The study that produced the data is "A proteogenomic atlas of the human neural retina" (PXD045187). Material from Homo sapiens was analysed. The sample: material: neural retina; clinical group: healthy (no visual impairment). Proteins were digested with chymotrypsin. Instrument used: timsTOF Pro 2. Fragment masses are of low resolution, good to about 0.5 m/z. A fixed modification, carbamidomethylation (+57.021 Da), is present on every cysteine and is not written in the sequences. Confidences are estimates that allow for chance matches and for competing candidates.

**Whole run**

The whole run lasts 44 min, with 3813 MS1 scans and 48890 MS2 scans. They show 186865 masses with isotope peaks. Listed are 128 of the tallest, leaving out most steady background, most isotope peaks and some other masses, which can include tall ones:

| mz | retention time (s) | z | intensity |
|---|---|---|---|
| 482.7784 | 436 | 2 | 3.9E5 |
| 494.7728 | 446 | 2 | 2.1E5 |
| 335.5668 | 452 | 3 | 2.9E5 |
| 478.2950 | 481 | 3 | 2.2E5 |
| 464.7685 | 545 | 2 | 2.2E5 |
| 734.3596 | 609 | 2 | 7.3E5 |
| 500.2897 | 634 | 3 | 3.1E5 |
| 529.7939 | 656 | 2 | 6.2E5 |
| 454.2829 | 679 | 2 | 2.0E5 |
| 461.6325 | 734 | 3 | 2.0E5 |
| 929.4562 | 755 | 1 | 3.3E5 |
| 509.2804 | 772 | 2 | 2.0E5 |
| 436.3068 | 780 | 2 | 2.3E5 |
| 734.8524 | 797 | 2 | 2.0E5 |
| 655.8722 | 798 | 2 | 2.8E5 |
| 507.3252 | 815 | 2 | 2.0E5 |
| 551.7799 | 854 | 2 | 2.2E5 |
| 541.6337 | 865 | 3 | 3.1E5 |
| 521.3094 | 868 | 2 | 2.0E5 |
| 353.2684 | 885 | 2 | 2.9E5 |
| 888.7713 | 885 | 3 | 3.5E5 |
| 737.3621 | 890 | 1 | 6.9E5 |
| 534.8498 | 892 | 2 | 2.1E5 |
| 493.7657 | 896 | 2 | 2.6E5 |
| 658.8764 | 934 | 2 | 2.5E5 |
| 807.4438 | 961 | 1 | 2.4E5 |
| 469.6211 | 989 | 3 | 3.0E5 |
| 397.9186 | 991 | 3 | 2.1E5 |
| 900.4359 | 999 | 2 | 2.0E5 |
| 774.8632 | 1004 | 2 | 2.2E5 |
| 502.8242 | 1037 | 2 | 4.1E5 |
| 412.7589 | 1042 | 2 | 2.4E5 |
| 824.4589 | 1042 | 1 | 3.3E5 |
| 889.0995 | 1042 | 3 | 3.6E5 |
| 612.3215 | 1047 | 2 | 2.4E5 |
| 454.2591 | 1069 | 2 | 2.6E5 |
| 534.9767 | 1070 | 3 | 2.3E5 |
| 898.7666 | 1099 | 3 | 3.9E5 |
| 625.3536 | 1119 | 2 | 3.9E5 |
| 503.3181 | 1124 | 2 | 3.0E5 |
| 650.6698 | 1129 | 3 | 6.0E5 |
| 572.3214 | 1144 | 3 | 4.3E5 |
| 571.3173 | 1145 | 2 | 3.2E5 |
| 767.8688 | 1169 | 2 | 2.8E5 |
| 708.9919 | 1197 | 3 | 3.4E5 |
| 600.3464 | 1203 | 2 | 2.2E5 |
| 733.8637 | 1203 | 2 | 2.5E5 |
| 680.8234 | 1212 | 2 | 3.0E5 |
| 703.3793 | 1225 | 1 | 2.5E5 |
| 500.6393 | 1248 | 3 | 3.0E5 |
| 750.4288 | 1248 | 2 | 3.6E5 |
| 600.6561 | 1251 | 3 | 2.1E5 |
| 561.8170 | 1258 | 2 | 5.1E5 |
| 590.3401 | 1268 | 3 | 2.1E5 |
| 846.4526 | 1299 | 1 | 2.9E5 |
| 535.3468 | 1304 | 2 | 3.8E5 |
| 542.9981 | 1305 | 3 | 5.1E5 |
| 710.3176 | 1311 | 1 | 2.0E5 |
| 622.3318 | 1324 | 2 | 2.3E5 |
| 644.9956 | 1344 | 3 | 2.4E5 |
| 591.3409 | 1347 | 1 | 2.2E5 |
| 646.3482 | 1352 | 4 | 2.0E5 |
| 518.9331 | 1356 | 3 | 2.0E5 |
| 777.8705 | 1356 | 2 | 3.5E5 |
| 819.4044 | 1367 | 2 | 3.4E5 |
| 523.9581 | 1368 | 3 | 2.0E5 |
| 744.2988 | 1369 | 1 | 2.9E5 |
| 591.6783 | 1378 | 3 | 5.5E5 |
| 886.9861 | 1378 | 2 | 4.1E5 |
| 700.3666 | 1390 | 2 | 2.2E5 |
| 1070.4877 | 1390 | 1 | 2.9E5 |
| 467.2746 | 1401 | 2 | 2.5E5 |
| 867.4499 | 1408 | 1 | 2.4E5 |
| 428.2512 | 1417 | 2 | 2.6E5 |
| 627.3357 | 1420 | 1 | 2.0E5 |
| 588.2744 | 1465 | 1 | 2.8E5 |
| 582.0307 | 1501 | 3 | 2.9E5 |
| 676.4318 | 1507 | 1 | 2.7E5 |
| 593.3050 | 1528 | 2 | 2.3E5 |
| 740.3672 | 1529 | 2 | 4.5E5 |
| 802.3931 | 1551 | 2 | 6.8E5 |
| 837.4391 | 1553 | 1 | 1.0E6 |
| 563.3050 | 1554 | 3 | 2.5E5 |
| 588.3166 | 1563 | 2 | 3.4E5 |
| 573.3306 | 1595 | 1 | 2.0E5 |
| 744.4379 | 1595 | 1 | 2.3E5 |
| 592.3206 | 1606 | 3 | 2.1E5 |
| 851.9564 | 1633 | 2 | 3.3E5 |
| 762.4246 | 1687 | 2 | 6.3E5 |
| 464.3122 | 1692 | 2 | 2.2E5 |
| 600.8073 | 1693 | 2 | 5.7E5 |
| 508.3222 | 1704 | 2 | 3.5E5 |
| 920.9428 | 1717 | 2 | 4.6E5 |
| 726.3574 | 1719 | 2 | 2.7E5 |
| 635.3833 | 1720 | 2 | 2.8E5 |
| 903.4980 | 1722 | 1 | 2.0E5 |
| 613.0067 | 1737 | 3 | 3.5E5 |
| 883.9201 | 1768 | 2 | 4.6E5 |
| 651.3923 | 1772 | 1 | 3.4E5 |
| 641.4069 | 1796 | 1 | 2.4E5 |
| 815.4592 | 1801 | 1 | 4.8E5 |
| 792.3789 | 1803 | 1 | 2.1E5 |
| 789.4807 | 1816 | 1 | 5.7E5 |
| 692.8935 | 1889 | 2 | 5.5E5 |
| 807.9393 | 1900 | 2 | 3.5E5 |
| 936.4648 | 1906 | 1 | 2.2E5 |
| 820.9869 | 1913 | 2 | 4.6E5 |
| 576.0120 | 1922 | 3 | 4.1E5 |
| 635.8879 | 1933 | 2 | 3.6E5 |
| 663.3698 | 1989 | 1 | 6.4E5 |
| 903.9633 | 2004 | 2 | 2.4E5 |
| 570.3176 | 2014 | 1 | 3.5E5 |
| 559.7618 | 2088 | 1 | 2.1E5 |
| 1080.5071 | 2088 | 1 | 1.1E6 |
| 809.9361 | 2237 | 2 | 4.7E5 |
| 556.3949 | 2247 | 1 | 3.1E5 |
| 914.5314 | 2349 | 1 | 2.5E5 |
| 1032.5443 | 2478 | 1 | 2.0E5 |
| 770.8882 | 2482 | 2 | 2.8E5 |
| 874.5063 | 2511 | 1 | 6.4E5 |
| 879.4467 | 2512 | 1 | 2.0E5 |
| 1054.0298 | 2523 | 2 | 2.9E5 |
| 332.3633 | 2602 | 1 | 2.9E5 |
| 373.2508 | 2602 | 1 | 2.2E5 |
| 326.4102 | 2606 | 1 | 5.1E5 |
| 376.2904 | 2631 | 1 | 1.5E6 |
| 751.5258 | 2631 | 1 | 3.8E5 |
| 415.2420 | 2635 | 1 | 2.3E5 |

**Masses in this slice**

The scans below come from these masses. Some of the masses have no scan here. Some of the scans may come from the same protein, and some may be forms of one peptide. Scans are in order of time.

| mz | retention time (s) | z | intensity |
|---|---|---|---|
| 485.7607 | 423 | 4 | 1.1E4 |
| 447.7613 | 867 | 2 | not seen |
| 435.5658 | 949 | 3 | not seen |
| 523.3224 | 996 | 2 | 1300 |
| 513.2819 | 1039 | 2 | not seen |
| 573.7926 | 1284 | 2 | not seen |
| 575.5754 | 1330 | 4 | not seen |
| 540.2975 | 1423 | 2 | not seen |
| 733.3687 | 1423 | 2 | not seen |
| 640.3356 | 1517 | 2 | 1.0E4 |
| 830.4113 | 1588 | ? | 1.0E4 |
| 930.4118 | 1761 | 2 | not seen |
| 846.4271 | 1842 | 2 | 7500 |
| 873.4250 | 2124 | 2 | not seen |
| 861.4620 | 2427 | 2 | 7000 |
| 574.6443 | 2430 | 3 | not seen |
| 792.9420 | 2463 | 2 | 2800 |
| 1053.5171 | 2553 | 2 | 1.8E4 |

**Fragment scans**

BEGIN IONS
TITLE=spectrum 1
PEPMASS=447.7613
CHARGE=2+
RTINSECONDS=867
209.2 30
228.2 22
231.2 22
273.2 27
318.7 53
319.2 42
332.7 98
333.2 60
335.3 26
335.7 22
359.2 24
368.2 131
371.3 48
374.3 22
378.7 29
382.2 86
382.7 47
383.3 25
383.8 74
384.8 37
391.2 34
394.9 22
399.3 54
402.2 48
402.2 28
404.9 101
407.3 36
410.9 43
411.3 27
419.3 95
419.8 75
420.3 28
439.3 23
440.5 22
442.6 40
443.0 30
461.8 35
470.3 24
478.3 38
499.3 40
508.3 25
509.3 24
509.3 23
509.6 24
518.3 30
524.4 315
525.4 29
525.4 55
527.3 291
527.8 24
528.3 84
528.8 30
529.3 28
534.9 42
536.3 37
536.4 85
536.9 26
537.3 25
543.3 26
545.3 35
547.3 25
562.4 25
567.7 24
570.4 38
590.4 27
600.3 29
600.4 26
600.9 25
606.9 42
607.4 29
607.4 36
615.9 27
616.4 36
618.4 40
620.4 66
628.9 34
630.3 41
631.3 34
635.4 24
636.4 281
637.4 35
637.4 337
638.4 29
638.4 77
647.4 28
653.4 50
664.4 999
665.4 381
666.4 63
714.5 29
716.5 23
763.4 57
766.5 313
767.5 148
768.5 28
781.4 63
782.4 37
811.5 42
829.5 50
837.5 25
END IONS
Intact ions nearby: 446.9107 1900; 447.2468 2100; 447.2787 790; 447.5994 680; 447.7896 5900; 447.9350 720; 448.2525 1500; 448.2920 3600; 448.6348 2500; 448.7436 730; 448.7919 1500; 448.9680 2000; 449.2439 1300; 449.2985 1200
Peak identities: {"231.2": "y2", "368.2": "y3", "524.4": "y4", "637.4": "y5", "766.5": "y6", "837.5": "y7", "419.3": "y7++", "371.3": "b4", "527.3": "b5", "664.4": "b6", "332.7": "b6++", "763.4": "b7", "382.2": "b7++", "620.4": "y5-NH3", "647.4": "b6-NH3", "636.4": "a6", "525.4": "y4 13C", "638.4": "y5 13C", "665.4": "b6 13C", "767.5": "y6 13C"}
Best candidate: GAEIRHVL, possible, 45% / GAELRHVL, possible, 45%
I/L variants: identical fragment masses.
From: Myosin light polypeptide 6 (MYL6, P60660) (or a close relative)

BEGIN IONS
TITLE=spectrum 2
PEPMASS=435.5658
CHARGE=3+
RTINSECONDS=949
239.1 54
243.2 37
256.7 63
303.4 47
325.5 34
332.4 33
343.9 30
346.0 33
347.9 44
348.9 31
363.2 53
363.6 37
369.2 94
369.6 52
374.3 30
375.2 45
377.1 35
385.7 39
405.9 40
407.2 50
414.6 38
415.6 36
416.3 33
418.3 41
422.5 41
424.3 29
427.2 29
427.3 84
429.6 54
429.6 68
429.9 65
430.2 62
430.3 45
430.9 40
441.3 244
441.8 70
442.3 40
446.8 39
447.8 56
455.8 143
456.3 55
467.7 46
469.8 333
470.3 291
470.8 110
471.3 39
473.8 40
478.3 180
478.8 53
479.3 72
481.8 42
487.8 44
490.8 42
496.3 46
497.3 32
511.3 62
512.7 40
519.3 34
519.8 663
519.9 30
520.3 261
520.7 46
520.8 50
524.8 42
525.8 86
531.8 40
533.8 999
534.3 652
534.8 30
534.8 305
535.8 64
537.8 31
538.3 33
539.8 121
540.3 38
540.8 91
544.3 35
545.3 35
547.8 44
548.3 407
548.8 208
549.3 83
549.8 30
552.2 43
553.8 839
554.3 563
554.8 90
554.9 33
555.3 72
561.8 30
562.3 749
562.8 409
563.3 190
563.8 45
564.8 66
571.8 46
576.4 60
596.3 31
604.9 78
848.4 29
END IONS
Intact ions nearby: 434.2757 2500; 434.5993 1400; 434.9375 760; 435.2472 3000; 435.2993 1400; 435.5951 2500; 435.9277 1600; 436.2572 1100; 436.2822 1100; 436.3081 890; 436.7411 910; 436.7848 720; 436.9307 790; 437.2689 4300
Peak identities: none
Best candidate: unassigned

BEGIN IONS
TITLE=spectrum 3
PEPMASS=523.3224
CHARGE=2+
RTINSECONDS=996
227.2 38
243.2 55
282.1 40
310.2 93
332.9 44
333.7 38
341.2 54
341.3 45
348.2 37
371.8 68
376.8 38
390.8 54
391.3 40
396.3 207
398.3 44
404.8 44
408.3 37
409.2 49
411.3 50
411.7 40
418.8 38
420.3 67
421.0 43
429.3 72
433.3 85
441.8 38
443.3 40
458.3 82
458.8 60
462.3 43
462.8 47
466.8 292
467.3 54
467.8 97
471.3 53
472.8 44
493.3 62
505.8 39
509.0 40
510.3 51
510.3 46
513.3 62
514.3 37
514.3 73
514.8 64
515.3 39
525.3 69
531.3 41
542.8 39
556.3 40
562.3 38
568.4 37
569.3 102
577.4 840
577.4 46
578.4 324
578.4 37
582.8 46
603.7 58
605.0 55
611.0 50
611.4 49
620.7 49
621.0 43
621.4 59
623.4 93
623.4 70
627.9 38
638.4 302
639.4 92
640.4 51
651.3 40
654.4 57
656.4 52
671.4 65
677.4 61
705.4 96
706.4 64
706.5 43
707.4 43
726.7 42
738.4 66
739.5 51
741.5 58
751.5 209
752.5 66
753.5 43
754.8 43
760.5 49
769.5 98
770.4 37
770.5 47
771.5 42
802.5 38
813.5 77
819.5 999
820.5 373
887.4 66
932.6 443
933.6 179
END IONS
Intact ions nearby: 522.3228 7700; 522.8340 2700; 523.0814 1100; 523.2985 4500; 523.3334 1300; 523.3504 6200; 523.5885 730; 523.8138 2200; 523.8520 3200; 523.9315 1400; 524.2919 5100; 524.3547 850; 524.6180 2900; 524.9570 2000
Peak identities: {"310.2": "y2", "577.4": "y5", "705.4": "y6", "819.5": "y7", "932.6": "y8", "466.8": "y8++", "227.2": "b2", "341.2": "b3", "623.4": "b6", "802.5": "y7-NH3", "820.5": "y7 13C", "933.6": "y8 13C"}
Best candidate: ILNKPGLKY, probable, 95% / LLNKPGLKY, unlikely, 5%
I/L variants: identical fragment masses.
From: Aldo-keto reductase family 1 member B1 (AKR1B1, P15121) (or a close relative)

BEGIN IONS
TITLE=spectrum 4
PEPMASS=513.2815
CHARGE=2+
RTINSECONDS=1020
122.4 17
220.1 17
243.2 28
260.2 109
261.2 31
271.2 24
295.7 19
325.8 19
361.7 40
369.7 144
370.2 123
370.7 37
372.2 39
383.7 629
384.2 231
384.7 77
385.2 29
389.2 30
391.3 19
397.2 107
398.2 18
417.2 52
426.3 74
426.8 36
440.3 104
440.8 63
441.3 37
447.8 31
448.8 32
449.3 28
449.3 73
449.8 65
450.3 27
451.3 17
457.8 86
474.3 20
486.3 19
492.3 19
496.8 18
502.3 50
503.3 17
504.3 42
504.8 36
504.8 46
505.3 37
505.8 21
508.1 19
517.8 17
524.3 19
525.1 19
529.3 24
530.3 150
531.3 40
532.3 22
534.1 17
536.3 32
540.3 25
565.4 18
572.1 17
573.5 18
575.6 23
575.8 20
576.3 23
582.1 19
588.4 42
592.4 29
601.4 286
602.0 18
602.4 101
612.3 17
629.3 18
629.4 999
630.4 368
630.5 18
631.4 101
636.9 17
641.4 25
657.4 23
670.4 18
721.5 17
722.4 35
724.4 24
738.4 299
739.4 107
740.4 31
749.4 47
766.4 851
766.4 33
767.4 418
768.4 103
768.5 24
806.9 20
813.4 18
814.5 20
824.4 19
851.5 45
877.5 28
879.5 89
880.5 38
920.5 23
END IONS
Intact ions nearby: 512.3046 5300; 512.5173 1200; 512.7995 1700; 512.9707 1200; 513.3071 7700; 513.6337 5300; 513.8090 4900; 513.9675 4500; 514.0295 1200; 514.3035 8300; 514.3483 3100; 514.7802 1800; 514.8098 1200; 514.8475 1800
Peak identities: none
Best candidate: none found

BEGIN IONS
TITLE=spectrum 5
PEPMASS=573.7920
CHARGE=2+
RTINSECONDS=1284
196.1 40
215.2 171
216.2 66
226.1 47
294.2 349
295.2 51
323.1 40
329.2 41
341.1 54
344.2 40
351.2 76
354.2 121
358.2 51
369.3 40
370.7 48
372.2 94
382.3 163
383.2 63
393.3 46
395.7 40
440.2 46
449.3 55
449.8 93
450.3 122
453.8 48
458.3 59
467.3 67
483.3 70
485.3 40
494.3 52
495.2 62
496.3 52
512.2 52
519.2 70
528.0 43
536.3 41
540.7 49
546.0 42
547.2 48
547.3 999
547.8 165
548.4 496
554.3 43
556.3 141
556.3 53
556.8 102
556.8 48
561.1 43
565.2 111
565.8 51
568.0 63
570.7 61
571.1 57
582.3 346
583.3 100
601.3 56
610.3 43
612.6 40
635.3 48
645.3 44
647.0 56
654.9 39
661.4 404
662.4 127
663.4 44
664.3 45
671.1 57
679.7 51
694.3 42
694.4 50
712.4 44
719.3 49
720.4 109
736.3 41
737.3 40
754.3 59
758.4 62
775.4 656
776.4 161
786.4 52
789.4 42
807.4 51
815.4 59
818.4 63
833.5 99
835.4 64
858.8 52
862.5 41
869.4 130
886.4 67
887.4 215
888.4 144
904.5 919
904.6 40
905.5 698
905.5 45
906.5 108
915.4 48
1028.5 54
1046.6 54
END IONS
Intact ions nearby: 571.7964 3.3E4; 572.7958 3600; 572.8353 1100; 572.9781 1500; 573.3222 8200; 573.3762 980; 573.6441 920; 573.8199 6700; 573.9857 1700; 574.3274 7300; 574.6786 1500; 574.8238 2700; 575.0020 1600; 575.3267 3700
Peak identities: {"294.2": "y2", "393.3": "y3", "450.3": "y4", "547.3": "y5", "661.4": "y6", "775.4": "y7", "904.5": "y8", "372.2": "b3", "754.3": "b7", "758.4": "y7-NH3", "886.4": "y8-H2O", "887.4": "y8-NH3", "354.2": "b3-H2O", "582.3": "b5-H2O", "736.3": "b7-H2O", "835.4": "b8-H2O", "215.2": "a2", "344.2": "a3", "458.3": "a4", "662.4": "y6 13C", "776.4": "y7 13C", "888.4": "y8-NH3 13C"}
Best candidate: EIENNPGVKF, confident, 99%
From: Hepatoma-derived growth factor-related protein 3 (HDGFL3, Q9Y3E1)

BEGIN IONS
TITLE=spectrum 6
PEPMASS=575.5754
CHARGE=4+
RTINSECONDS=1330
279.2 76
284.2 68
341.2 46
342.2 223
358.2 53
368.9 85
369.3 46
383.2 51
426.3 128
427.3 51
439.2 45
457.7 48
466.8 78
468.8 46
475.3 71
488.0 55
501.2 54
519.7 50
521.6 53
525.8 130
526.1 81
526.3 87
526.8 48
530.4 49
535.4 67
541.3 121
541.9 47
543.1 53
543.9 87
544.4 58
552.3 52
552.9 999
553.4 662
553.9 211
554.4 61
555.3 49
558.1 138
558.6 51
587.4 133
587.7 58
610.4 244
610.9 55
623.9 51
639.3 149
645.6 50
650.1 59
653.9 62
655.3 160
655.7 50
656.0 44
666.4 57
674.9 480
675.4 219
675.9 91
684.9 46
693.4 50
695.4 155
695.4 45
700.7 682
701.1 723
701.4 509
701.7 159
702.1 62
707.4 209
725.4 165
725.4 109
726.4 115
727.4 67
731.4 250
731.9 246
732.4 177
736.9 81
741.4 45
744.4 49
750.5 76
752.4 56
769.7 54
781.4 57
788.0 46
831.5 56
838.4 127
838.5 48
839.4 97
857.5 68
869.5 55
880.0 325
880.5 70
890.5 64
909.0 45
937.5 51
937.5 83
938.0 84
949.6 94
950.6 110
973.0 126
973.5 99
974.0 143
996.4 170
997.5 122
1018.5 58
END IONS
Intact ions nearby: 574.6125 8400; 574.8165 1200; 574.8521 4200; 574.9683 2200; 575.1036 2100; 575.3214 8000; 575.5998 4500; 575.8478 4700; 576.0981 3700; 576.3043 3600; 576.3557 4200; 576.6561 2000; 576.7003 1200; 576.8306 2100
Peak identities: {"284.2": "y2", "552.9": "y10++", "674.9": "y12++", "731.4": "y13++", "525.8": "y14+++", "880.0": "y16++", "701.1": "y19+++", "541.3": "b5", "725.4": "b7", "838.4": "b8", "973.0": "b18++", "707.4": "b7-H2O", "426.3": "y4 or b4", "610.4": "y6 or y11++", "937.5": "y17++ or b17++"}
Best candidate: AKPEDPSLLEDPRIKAIAAKH, confident, 99%
From: Aldo-keto reductase family 1 member B1 (AKR1B1, P15121)

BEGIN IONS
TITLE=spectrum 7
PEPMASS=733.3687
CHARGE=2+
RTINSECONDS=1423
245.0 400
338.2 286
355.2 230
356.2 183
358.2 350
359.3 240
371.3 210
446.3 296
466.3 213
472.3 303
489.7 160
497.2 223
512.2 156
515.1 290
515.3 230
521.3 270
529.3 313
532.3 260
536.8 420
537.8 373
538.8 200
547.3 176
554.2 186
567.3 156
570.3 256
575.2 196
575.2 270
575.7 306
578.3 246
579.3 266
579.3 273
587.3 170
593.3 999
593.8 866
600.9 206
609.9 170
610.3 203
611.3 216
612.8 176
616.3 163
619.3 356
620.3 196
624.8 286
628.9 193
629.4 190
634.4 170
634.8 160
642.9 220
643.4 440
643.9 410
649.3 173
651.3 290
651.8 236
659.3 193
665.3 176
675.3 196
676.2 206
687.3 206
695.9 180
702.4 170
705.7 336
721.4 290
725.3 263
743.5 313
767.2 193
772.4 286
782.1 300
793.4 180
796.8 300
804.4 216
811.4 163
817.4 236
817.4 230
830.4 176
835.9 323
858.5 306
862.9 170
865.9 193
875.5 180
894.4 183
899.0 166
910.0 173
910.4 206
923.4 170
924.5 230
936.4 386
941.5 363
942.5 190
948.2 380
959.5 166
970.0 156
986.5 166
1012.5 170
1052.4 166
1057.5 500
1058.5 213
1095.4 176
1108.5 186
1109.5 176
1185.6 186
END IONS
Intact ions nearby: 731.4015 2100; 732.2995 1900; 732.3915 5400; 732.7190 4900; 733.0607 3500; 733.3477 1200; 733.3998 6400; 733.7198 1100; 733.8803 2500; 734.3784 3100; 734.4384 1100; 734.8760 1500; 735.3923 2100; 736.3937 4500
Peak identities: {"1108.5": "y9", "611.3": "y10++", "245.0": "b2", "358.2": "b3", "472.3": "b4", "858.5": "b7", "1057.5": "b9", "529.3": "b9++", "1185.6": "b10", "593.3": "b10++", "1058.5": "b9 13C"}
Best candidate: LMLNEKEAQQVY, confident, 99%
From: Prostaglandin E synthase 2 (PTGES2, Q9H7Z7)

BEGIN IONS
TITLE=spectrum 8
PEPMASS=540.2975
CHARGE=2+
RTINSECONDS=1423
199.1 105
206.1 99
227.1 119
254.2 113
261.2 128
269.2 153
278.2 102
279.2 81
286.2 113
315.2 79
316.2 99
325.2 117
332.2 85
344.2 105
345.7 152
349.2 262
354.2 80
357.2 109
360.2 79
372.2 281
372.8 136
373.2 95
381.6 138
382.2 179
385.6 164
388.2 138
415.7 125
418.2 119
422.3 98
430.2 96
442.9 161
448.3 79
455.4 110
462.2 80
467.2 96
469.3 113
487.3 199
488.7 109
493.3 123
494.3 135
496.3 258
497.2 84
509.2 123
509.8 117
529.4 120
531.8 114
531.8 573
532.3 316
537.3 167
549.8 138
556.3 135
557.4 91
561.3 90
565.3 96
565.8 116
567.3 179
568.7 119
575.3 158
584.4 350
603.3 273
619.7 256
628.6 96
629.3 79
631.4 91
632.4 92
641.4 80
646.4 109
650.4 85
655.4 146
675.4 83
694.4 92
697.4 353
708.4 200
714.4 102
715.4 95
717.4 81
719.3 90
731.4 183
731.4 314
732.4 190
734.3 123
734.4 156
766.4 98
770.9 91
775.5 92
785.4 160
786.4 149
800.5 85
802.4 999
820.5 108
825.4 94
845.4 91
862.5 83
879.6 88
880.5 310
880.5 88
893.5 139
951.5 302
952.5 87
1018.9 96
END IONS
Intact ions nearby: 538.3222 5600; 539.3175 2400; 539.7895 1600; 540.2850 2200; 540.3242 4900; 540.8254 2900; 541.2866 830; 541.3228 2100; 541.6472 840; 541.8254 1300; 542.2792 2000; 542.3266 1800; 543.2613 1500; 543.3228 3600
Peak identities: {"278.2": "y2", "349.2": "y3", "496.3": "y4", "708.4": "y6", "880.5": "y8", "951.5": "y9", "372.2": "b4", "584.4": "b6", "731.4": "b7", "802.4": "b8", "261.2": "y2-NH3", "332.2": "y3-NH3", "862.5": "y8-H2O", "354.2": "b4-H2O", "567.3": "b6-NH3", "714.4": "b7-NH3", "785.4": "b8-NH3", "344.2": "a4", "497.2": "y4 13C", "732.4": "b7 13C", "952.5": "y9 13C"}
Best candidate: KAGDLVFAKM, confident, 99%
From: Hepatoma-derived growth factor-related protein 3 (HDGFL3, Q9Y3E1)

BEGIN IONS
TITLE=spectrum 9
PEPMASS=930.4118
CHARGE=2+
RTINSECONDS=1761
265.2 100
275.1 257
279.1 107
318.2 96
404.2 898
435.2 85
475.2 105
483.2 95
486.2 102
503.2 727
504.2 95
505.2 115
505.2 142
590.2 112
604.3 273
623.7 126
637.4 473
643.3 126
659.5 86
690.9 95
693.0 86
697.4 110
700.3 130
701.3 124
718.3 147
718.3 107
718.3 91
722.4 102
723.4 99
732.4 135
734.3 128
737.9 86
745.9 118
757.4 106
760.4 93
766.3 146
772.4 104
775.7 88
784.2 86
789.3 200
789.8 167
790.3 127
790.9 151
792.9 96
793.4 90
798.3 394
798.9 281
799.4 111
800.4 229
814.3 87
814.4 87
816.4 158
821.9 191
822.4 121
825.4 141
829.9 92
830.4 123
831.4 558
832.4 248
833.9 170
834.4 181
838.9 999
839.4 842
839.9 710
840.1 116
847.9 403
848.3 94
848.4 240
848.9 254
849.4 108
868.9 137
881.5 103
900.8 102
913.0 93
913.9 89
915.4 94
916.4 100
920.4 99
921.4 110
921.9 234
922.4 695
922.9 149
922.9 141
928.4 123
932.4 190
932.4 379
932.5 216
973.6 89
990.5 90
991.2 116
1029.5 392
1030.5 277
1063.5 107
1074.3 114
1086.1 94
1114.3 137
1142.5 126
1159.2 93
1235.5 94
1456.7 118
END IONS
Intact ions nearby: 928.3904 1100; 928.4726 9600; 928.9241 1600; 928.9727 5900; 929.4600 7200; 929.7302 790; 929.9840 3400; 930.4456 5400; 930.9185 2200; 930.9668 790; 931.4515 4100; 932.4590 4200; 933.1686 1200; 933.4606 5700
Peak identities: {"265.2": "y2", "637.4": "y5", "800.4": "y6", "915.4": "y7", "1029.5": "y8", "1142.5": "y9", "1456.7": "y12", "793.4": "y13++", "275.1": "b2", "404.2": "b3", "503.2": "b4", "604.3": "b5", "718.3": "b6", "831.4": "b7", "798.3": "b13++", "847.9": "b14++", "486.2": "b4-NH3", "700.3": "b6-H2O", "814.3": "b7-NH3", "928.4": "b8-NH3", "475.2": "a4", "921.4": "parent-H2O++", "504.2": "b4 13C", "832.4": "b7 13C", "1030.5": "y8 13C"}
Best candidate: NCEVTNLNDYRESVF, confident, 99%
From: Acidic leucine-rich nuclear phosphoprotein 32 family member B (ANP32B, Q92688)

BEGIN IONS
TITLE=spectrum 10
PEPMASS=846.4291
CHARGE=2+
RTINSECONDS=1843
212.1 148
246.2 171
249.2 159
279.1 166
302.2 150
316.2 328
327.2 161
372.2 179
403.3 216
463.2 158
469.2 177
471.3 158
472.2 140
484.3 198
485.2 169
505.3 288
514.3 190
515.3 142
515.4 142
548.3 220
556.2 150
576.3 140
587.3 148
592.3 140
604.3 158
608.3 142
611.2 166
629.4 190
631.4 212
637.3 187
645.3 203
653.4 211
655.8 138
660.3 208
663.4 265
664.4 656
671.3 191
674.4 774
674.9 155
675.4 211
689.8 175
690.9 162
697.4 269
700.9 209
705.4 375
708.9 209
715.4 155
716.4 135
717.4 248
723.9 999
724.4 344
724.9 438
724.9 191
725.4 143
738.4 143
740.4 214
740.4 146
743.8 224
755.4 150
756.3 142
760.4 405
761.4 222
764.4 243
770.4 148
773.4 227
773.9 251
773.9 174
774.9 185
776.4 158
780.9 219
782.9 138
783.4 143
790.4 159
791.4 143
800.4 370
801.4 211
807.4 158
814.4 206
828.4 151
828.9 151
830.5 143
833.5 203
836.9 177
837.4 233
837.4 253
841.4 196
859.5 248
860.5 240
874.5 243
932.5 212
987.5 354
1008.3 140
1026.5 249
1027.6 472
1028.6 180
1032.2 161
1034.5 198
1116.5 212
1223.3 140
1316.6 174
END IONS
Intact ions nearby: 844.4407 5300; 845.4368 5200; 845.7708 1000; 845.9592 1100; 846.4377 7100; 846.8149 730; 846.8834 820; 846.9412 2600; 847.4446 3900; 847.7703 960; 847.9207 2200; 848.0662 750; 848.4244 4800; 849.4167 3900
Peak identities: {"631.4": "y5", "760.4": "y6", "859.5": "y7", "987.5": "y8", "1116.5": "y9", "1316.6": "y11", "505.3": "b4", "576.3": "b5", "705.4": "b6", "833.5": "b7", "932.5": "b8", "724.4": "b12++", "841.4": "y7-H2O", "249.2": "a2", "548.3": "a5", "837.4": "parent-H2O++", "761.4": "y6 13C"}
Best candidate: IYVEAEQVEDDRLL, confident, 99%
From: Puromycin-sensitive aminopeptidase (NPEPPS, P55786)

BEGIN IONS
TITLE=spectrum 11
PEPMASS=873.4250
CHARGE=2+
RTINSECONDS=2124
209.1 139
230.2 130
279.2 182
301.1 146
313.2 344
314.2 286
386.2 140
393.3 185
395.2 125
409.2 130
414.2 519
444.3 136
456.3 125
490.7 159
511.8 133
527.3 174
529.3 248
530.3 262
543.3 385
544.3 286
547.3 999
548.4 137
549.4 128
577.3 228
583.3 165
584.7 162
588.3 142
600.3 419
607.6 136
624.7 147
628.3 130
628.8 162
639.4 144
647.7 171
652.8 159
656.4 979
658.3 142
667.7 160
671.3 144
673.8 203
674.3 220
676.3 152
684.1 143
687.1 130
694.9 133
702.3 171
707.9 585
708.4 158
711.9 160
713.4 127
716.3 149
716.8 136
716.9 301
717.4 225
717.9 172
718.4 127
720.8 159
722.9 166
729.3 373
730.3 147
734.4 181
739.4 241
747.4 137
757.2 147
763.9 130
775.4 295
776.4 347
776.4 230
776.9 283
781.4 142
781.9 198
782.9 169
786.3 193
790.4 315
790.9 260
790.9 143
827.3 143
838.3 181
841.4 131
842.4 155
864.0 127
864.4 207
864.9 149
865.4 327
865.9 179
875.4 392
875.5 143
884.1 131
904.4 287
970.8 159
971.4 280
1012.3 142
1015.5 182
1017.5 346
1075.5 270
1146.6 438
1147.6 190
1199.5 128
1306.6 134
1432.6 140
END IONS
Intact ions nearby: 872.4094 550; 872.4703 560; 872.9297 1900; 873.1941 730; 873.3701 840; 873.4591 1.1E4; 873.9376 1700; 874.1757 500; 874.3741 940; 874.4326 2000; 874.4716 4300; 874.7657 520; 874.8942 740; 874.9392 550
Compared with scan 5, the neutral mass is about 599.27 Da heavier. Shared peaks include that scan's y3, y5, y7 and y8. Shifted by that mass: scan 5's b3 to 971.4 (b8 here).
Peak identities: {"393.3": "y3", "547.3": "y5", "775.4": "y7", "904.4": "y8", "1017.5": "y9", "1146.6": "y10", "301.1": "b3", "414.2": "b4", "600.3": "b5", "729.3": "b6", "842.4": "b7", "971.4": "b8", "1199.5": "b10", "583.3": "b5-NH3", "386.2": "a4", "864.4": "parent-H2O++", "548.4": "y5 13C", "730.3": "b6 13C", "1147.6": "y10 13C"}
Best candidate: NEGLWEIENNPGVKF, confident, 99%
From: Hepatoma-derived growth factor-related protein 3 (HDGFL3, Q9Y3E1)

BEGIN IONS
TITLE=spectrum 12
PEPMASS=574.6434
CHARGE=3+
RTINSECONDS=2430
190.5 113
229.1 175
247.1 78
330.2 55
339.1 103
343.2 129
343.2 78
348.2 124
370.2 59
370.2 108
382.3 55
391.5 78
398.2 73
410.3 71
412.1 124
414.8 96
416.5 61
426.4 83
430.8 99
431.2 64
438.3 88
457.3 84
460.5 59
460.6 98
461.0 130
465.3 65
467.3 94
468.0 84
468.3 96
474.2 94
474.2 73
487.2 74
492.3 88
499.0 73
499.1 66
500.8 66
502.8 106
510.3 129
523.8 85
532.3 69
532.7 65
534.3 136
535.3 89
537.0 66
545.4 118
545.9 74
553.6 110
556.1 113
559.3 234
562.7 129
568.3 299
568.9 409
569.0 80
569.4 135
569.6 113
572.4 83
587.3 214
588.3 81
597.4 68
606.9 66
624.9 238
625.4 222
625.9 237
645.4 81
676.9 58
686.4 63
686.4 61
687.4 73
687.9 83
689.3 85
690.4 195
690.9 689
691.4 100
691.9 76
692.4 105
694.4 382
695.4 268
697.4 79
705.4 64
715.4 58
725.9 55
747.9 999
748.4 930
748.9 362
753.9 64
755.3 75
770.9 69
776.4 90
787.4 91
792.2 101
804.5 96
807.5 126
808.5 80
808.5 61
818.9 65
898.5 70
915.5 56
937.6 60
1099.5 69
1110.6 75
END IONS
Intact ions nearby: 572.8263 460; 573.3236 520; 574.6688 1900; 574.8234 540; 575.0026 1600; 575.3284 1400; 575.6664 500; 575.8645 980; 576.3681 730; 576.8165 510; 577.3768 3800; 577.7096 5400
Peak identities: {"370.2": "y3", "597.4": "y5", "694.4": "y6", "807.5": "y7", "468.3": "y8++", "568.3": "y10++", "624.9": "y11++", "690.4": "y12++", "747.9": "y13++", "804.5": "y14++", "343.2": "b4", "474.2": "b5", "587.3": "b6", "787.4": "b8", "915.5": "b9", "676.9": "b13++", "465.3": "y4-H2O", "559.3": "a6 or y10-H2O++", "588.3": "b6 13C", "808.5": "y7 13C"}
Best candidate: GGLDMLAEKLPNLTHL, confident, 99%
From: Acidic leucine-rich nuclear phosphoprotein 32 family member B (ANP32B, Q92688)

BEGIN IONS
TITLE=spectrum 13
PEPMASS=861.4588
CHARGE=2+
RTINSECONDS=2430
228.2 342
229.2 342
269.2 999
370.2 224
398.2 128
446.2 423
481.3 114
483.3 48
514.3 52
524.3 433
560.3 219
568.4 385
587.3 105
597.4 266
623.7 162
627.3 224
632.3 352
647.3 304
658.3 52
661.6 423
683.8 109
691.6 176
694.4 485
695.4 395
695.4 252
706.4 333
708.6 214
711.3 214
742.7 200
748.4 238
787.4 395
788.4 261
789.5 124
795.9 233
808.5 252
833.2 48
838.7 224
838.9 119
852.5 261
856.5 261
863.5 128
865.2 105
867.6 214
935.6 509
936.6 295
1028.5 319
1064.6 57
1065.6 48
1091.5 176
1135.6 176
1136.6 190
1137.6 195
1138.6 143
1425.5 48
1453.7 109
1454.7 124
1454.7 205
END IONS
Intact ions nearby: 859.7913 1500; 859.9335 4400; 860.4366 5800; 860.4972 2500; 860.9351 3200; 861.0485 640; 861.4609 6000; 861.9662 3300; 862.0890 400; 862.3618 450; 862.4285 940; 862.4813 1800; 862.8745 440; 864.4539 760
The same neutral mass as scan 12, at another charge and at about the same time. Shared peaks include that scan's b6, b8, y3, y5, y6 and y10++.
Peak identities: {"269.2": "y2", "370.2": "y3", "483.3": "y4", "597.4": "y5", "694.4": "y6", "935.6": "y8", "1064.6": "y9", "1135.6": "y10", "568.4": "y10++", "833.2": "y15++", "228.2": "b3", "587.3": "b6", "658.3": "b7", "787.4": "b8", "1028.5": "b10", "1453.7": "b14", "446.2": "a5", "852.5": "parent-H2O++", "788.4": "b8 13C", "936.6": "y8 13C", "1065.6": "y9 13C", "1454.7": "b14 13C"}
Best candidate: GGLDMLAEKLPNLTHL, probable, 90%
From: Acidic leucine-rich nuclear phosphoprotein 32 family member B (ANP32B, Q92688)

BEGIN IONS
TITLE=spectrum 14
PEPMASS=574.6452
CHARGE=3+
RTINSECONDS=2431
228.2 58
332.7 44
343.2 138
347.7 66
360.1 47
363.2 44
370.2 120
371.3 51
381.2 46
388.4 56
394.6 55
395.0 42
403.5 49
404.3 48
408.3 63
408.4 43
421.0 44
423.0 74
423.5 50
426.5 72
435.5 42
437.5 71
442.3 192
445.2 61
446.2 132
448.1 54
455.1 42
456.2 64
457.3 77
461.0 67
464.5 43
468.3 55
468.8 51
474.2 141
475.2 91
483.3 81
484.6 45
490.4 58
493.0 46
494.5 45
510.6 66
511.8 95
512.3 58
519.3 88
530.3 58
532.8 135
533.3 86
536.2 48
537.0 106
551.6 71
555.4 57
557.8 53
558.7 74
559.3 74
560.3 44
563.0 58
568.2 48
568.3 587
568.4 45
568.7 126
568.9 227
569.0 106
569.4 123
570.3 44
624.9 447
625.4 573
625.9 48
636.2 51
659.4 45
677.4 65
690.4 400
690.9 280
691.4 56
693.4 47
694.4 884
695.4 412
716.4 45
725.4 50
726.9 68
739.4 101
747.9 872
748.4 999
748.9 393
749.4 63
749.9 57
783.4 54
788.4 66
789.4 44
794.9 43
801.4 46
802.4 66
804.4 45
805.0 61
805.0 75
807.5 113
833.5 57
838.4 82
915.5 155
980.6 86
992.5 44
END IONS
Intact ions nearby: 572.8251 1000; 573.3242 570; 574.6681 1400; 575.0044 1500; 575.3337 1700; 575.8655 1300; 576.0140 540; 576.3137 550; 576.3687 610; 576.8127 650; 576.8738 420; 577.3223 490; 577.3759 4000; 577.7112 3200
The same precursor as scan 12 and at about the same time. The peaks in common include scan 12's y6, y7, y8++, y10++, y11++, y12++, y13++ and y14++.
Peak identities: {"370.2": "y3", "483.3": "y4", "694.4": "y6", "807.5": "y7", "468.3": "y8++", "532.8": "y9++", "568.3": "y10++", "624.9": "y11++", "690.4": "y12++", "747.9": "y13++", "804.4": "y14++", "537.0": "y14+++", "228.2": "b3", "343.2": "b4", "474.2": "b5", "915.5": "b9", "456.2": "b5-H2O", "446.2": "a5", "695.4": "y6 13C"}
Best candidate: GGLDMLAEKLPNLTHL, confident, 99%
From: Acidic leucine-rich nuclear phosphoprotein 32 family member B (ANP32B, Q92688)

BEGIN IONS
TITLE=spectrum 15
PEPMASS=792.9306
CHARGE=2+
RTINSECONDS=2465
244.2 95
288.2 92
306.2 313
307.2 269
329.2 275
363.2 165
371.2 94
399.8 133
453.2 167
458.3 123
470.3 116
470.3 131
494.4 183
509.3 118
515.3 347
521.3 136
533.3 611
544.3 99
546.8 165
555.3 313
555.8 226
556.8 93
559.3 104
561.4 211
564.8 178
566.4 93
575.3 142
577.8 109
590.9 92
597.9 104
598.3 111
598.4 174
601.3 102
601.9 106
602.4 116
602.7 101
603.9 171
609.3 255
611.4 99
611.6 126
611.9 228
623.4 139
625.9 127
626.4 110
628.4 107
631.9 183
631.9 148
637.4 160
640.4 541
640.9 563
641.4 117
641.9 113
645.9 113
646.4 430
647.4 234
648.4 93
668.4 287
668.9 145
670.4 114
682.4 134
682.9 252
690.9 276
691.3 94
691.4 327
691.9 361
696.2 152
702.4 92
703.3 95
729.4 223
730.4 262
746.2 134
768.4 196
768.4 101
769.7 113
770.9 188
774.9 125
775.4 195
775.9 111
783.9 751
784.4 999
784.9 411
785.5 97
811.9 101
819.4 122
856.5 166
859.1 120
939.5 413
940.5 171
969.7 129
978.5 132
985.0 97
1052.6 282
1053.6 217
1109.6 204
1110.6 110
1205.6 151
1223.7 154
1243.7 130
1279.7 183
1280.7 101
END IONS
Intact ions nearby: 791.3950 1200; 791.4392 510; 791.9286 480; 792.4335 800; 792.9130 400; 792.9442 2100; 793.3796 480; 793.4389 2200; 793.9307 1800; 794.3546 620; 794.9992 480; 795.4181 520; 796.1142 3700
Peak identities: {"306.2": "y2", "363.2": "y3", "533.3": "y5", "646.4": "y6", "856.5": "y8", "1243.7": "y12", "470.3": "b5", "598.4": "b6", "729.4": "b7", "939.5": "b9", "1052.6": "b10", "1109.6": "b11", "555.3": "b11++", "1279.7": "b13", "640.4": "b13++", "288.2": "y2-H2O", "458.3": "y4-H2O", "515.3": "y5-H2O", "628.4": "y6-H2O", "453.2": "b5-NH3", "1205.6": "b12-NH3", "371.2": "a4", "783.9": "parent-H2O++", "647.4": "y6 13C", "940.5": "b9 13C", "1053.6": "b10 13C", "1110.6": "b11 13C", "1280.7": "b13 13C"}
Best candidate: LNNGAKMPILGLGTW, confident, 99%
From: Aldo-keto reductase family 1 member B1 (AKR1B1, P15121)

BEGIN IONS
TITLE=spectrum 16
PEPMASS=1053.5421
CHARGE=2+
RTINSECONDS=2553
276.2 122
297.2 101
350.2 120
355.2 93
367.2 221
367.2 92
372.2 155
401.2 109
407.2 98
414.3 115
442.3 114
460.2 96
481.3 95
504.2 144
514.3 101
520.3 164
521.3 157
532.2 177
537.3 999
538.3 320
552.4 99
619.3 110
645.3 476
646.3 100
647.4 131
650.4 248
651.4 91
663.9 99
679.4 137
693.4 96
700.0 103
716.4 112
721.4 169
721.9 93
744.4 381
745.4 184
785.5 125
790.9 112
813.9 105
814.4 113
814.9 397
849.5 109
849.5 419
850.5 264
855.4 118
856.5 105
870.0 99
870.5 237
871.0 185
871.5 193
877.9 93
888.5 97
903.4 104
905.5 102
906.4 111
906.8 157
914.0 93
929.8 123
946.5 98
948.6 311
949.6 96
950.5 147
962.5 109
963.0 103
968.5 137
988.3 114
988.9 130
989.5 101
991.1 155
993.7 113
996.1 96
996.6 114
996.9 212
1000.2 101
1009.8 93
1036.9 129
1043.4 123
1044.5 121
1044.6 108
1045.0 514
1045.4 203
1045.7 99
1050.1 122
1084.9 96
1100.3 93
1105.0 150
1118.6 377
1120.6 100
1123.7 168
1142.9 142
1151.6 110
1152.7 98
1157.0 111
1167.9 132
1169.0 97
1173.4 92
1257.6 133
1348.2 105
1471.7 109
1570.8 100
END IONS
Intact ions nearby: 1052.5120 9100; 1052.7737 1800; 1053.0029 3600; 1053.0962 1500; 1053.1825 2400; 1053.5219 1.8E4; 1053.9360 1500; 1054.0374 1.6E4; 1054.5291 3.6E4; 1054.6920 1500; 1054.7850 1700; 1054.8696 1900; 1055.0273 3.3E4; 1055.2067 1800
Peak identities: {"367.2": "y3", "537.3": "y5", "650.4": "y6", "721.4": "y7", "849.5": "y8", "948.6": "y9", "1118.6": "y11", "532.2": "b5", "645.3": "b6", "744.4": "b7", "988.3": "b9", "1045.4": "b10", "1257.6": "b12", "350.2": "y3-NH3", "520.3": "y5-NH3", "514.3": "b5-H2O", "504.2": "a5", "716.4": "a7", "1045.0": "parent-H2O++", "538.3": "y5 13C", "646.3": "b6 13C", "651.4": "y6 13C", "745.4": "b7 13C", "850.5": "y8 13C", "949.6": "y9 13C"}
Best candidate: AAMEELVDEGLVKAIGISNF, confident, 99%
From: Aldo-keto reductase family 1 member B1 (AKR1B1, P15121)

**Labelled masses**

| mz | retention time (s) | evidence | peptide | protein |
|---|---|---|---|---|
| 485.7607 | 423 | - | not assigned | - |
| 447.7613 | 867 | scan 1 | GAEIRHVL (I or L uncertain) | MYL6 (or a close relative) |
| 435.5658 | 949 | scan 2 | not assigned | - |
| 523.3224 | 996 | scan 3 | ILNKPGLKY | AKR1B1 (or a close relative) |
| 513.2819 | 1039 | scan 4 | not assigned | - |
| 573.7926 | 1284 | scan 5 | EIENNPGVKF | HDGFL3 |
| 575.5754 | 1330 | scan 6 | AKPEDPSLLEDPRIKAIAAKH | AKR1B1 |
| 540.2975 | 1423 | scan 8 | KAGDLVFAKM | HDGFL3 |
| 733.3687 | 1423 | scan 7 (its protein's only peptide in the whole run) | LMLNEKEAQQVY | PTGES2 (rests on one peptide) |
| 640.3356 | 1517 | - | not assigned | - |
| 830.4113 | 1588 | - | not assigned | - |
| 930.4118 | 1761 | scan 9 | NCEVTNLNDYRESVF | ANP32B |
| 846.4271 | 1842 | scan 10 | IYVEAEQVEDDRLL | NPEPPS |
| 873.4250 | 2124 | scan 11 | NEGLWEIENNPGVKF | HDGFL3 |
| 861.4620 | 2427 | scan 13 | GGLDMLAEKLPNLTHL | ANP32B |
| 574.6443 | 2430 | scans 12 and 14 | GGLDMLAEKLPNLTHL | ANP32B |
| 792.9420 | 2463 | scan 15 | LNNGAKMPILGLGTW | AKR1B1 |
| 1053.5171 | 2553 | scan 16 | AAMEELVDEGLVKAIGISNF | AKR1B1 |

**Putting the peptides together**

- Scans 3, 6, 15 and 16: 4 peptides of Aldo-keto reductase family 1 member B1 (AKR1B1, P15121). These scans cover residues 7-21, 143-162, 170-178 and 221-241 of its 316 residues. 1 of the peptides could also come from a close relative.
- Scans 5, 8 and 11: 3 peptides of Hepatoma-derived growth factor-related protein 3 (HDGFL3, Q9Y3E1). These scans cover residues 10-19 and 82-96 of its 203 residues.
- Scans 9, 12, 13 and 14: 2 peptides of Acidic leucine-rich nuclear phosphoprotein 32 family member B (ANP32B, Q92688). These scans cover residues 78-93 and 122-136 of its 251 residues.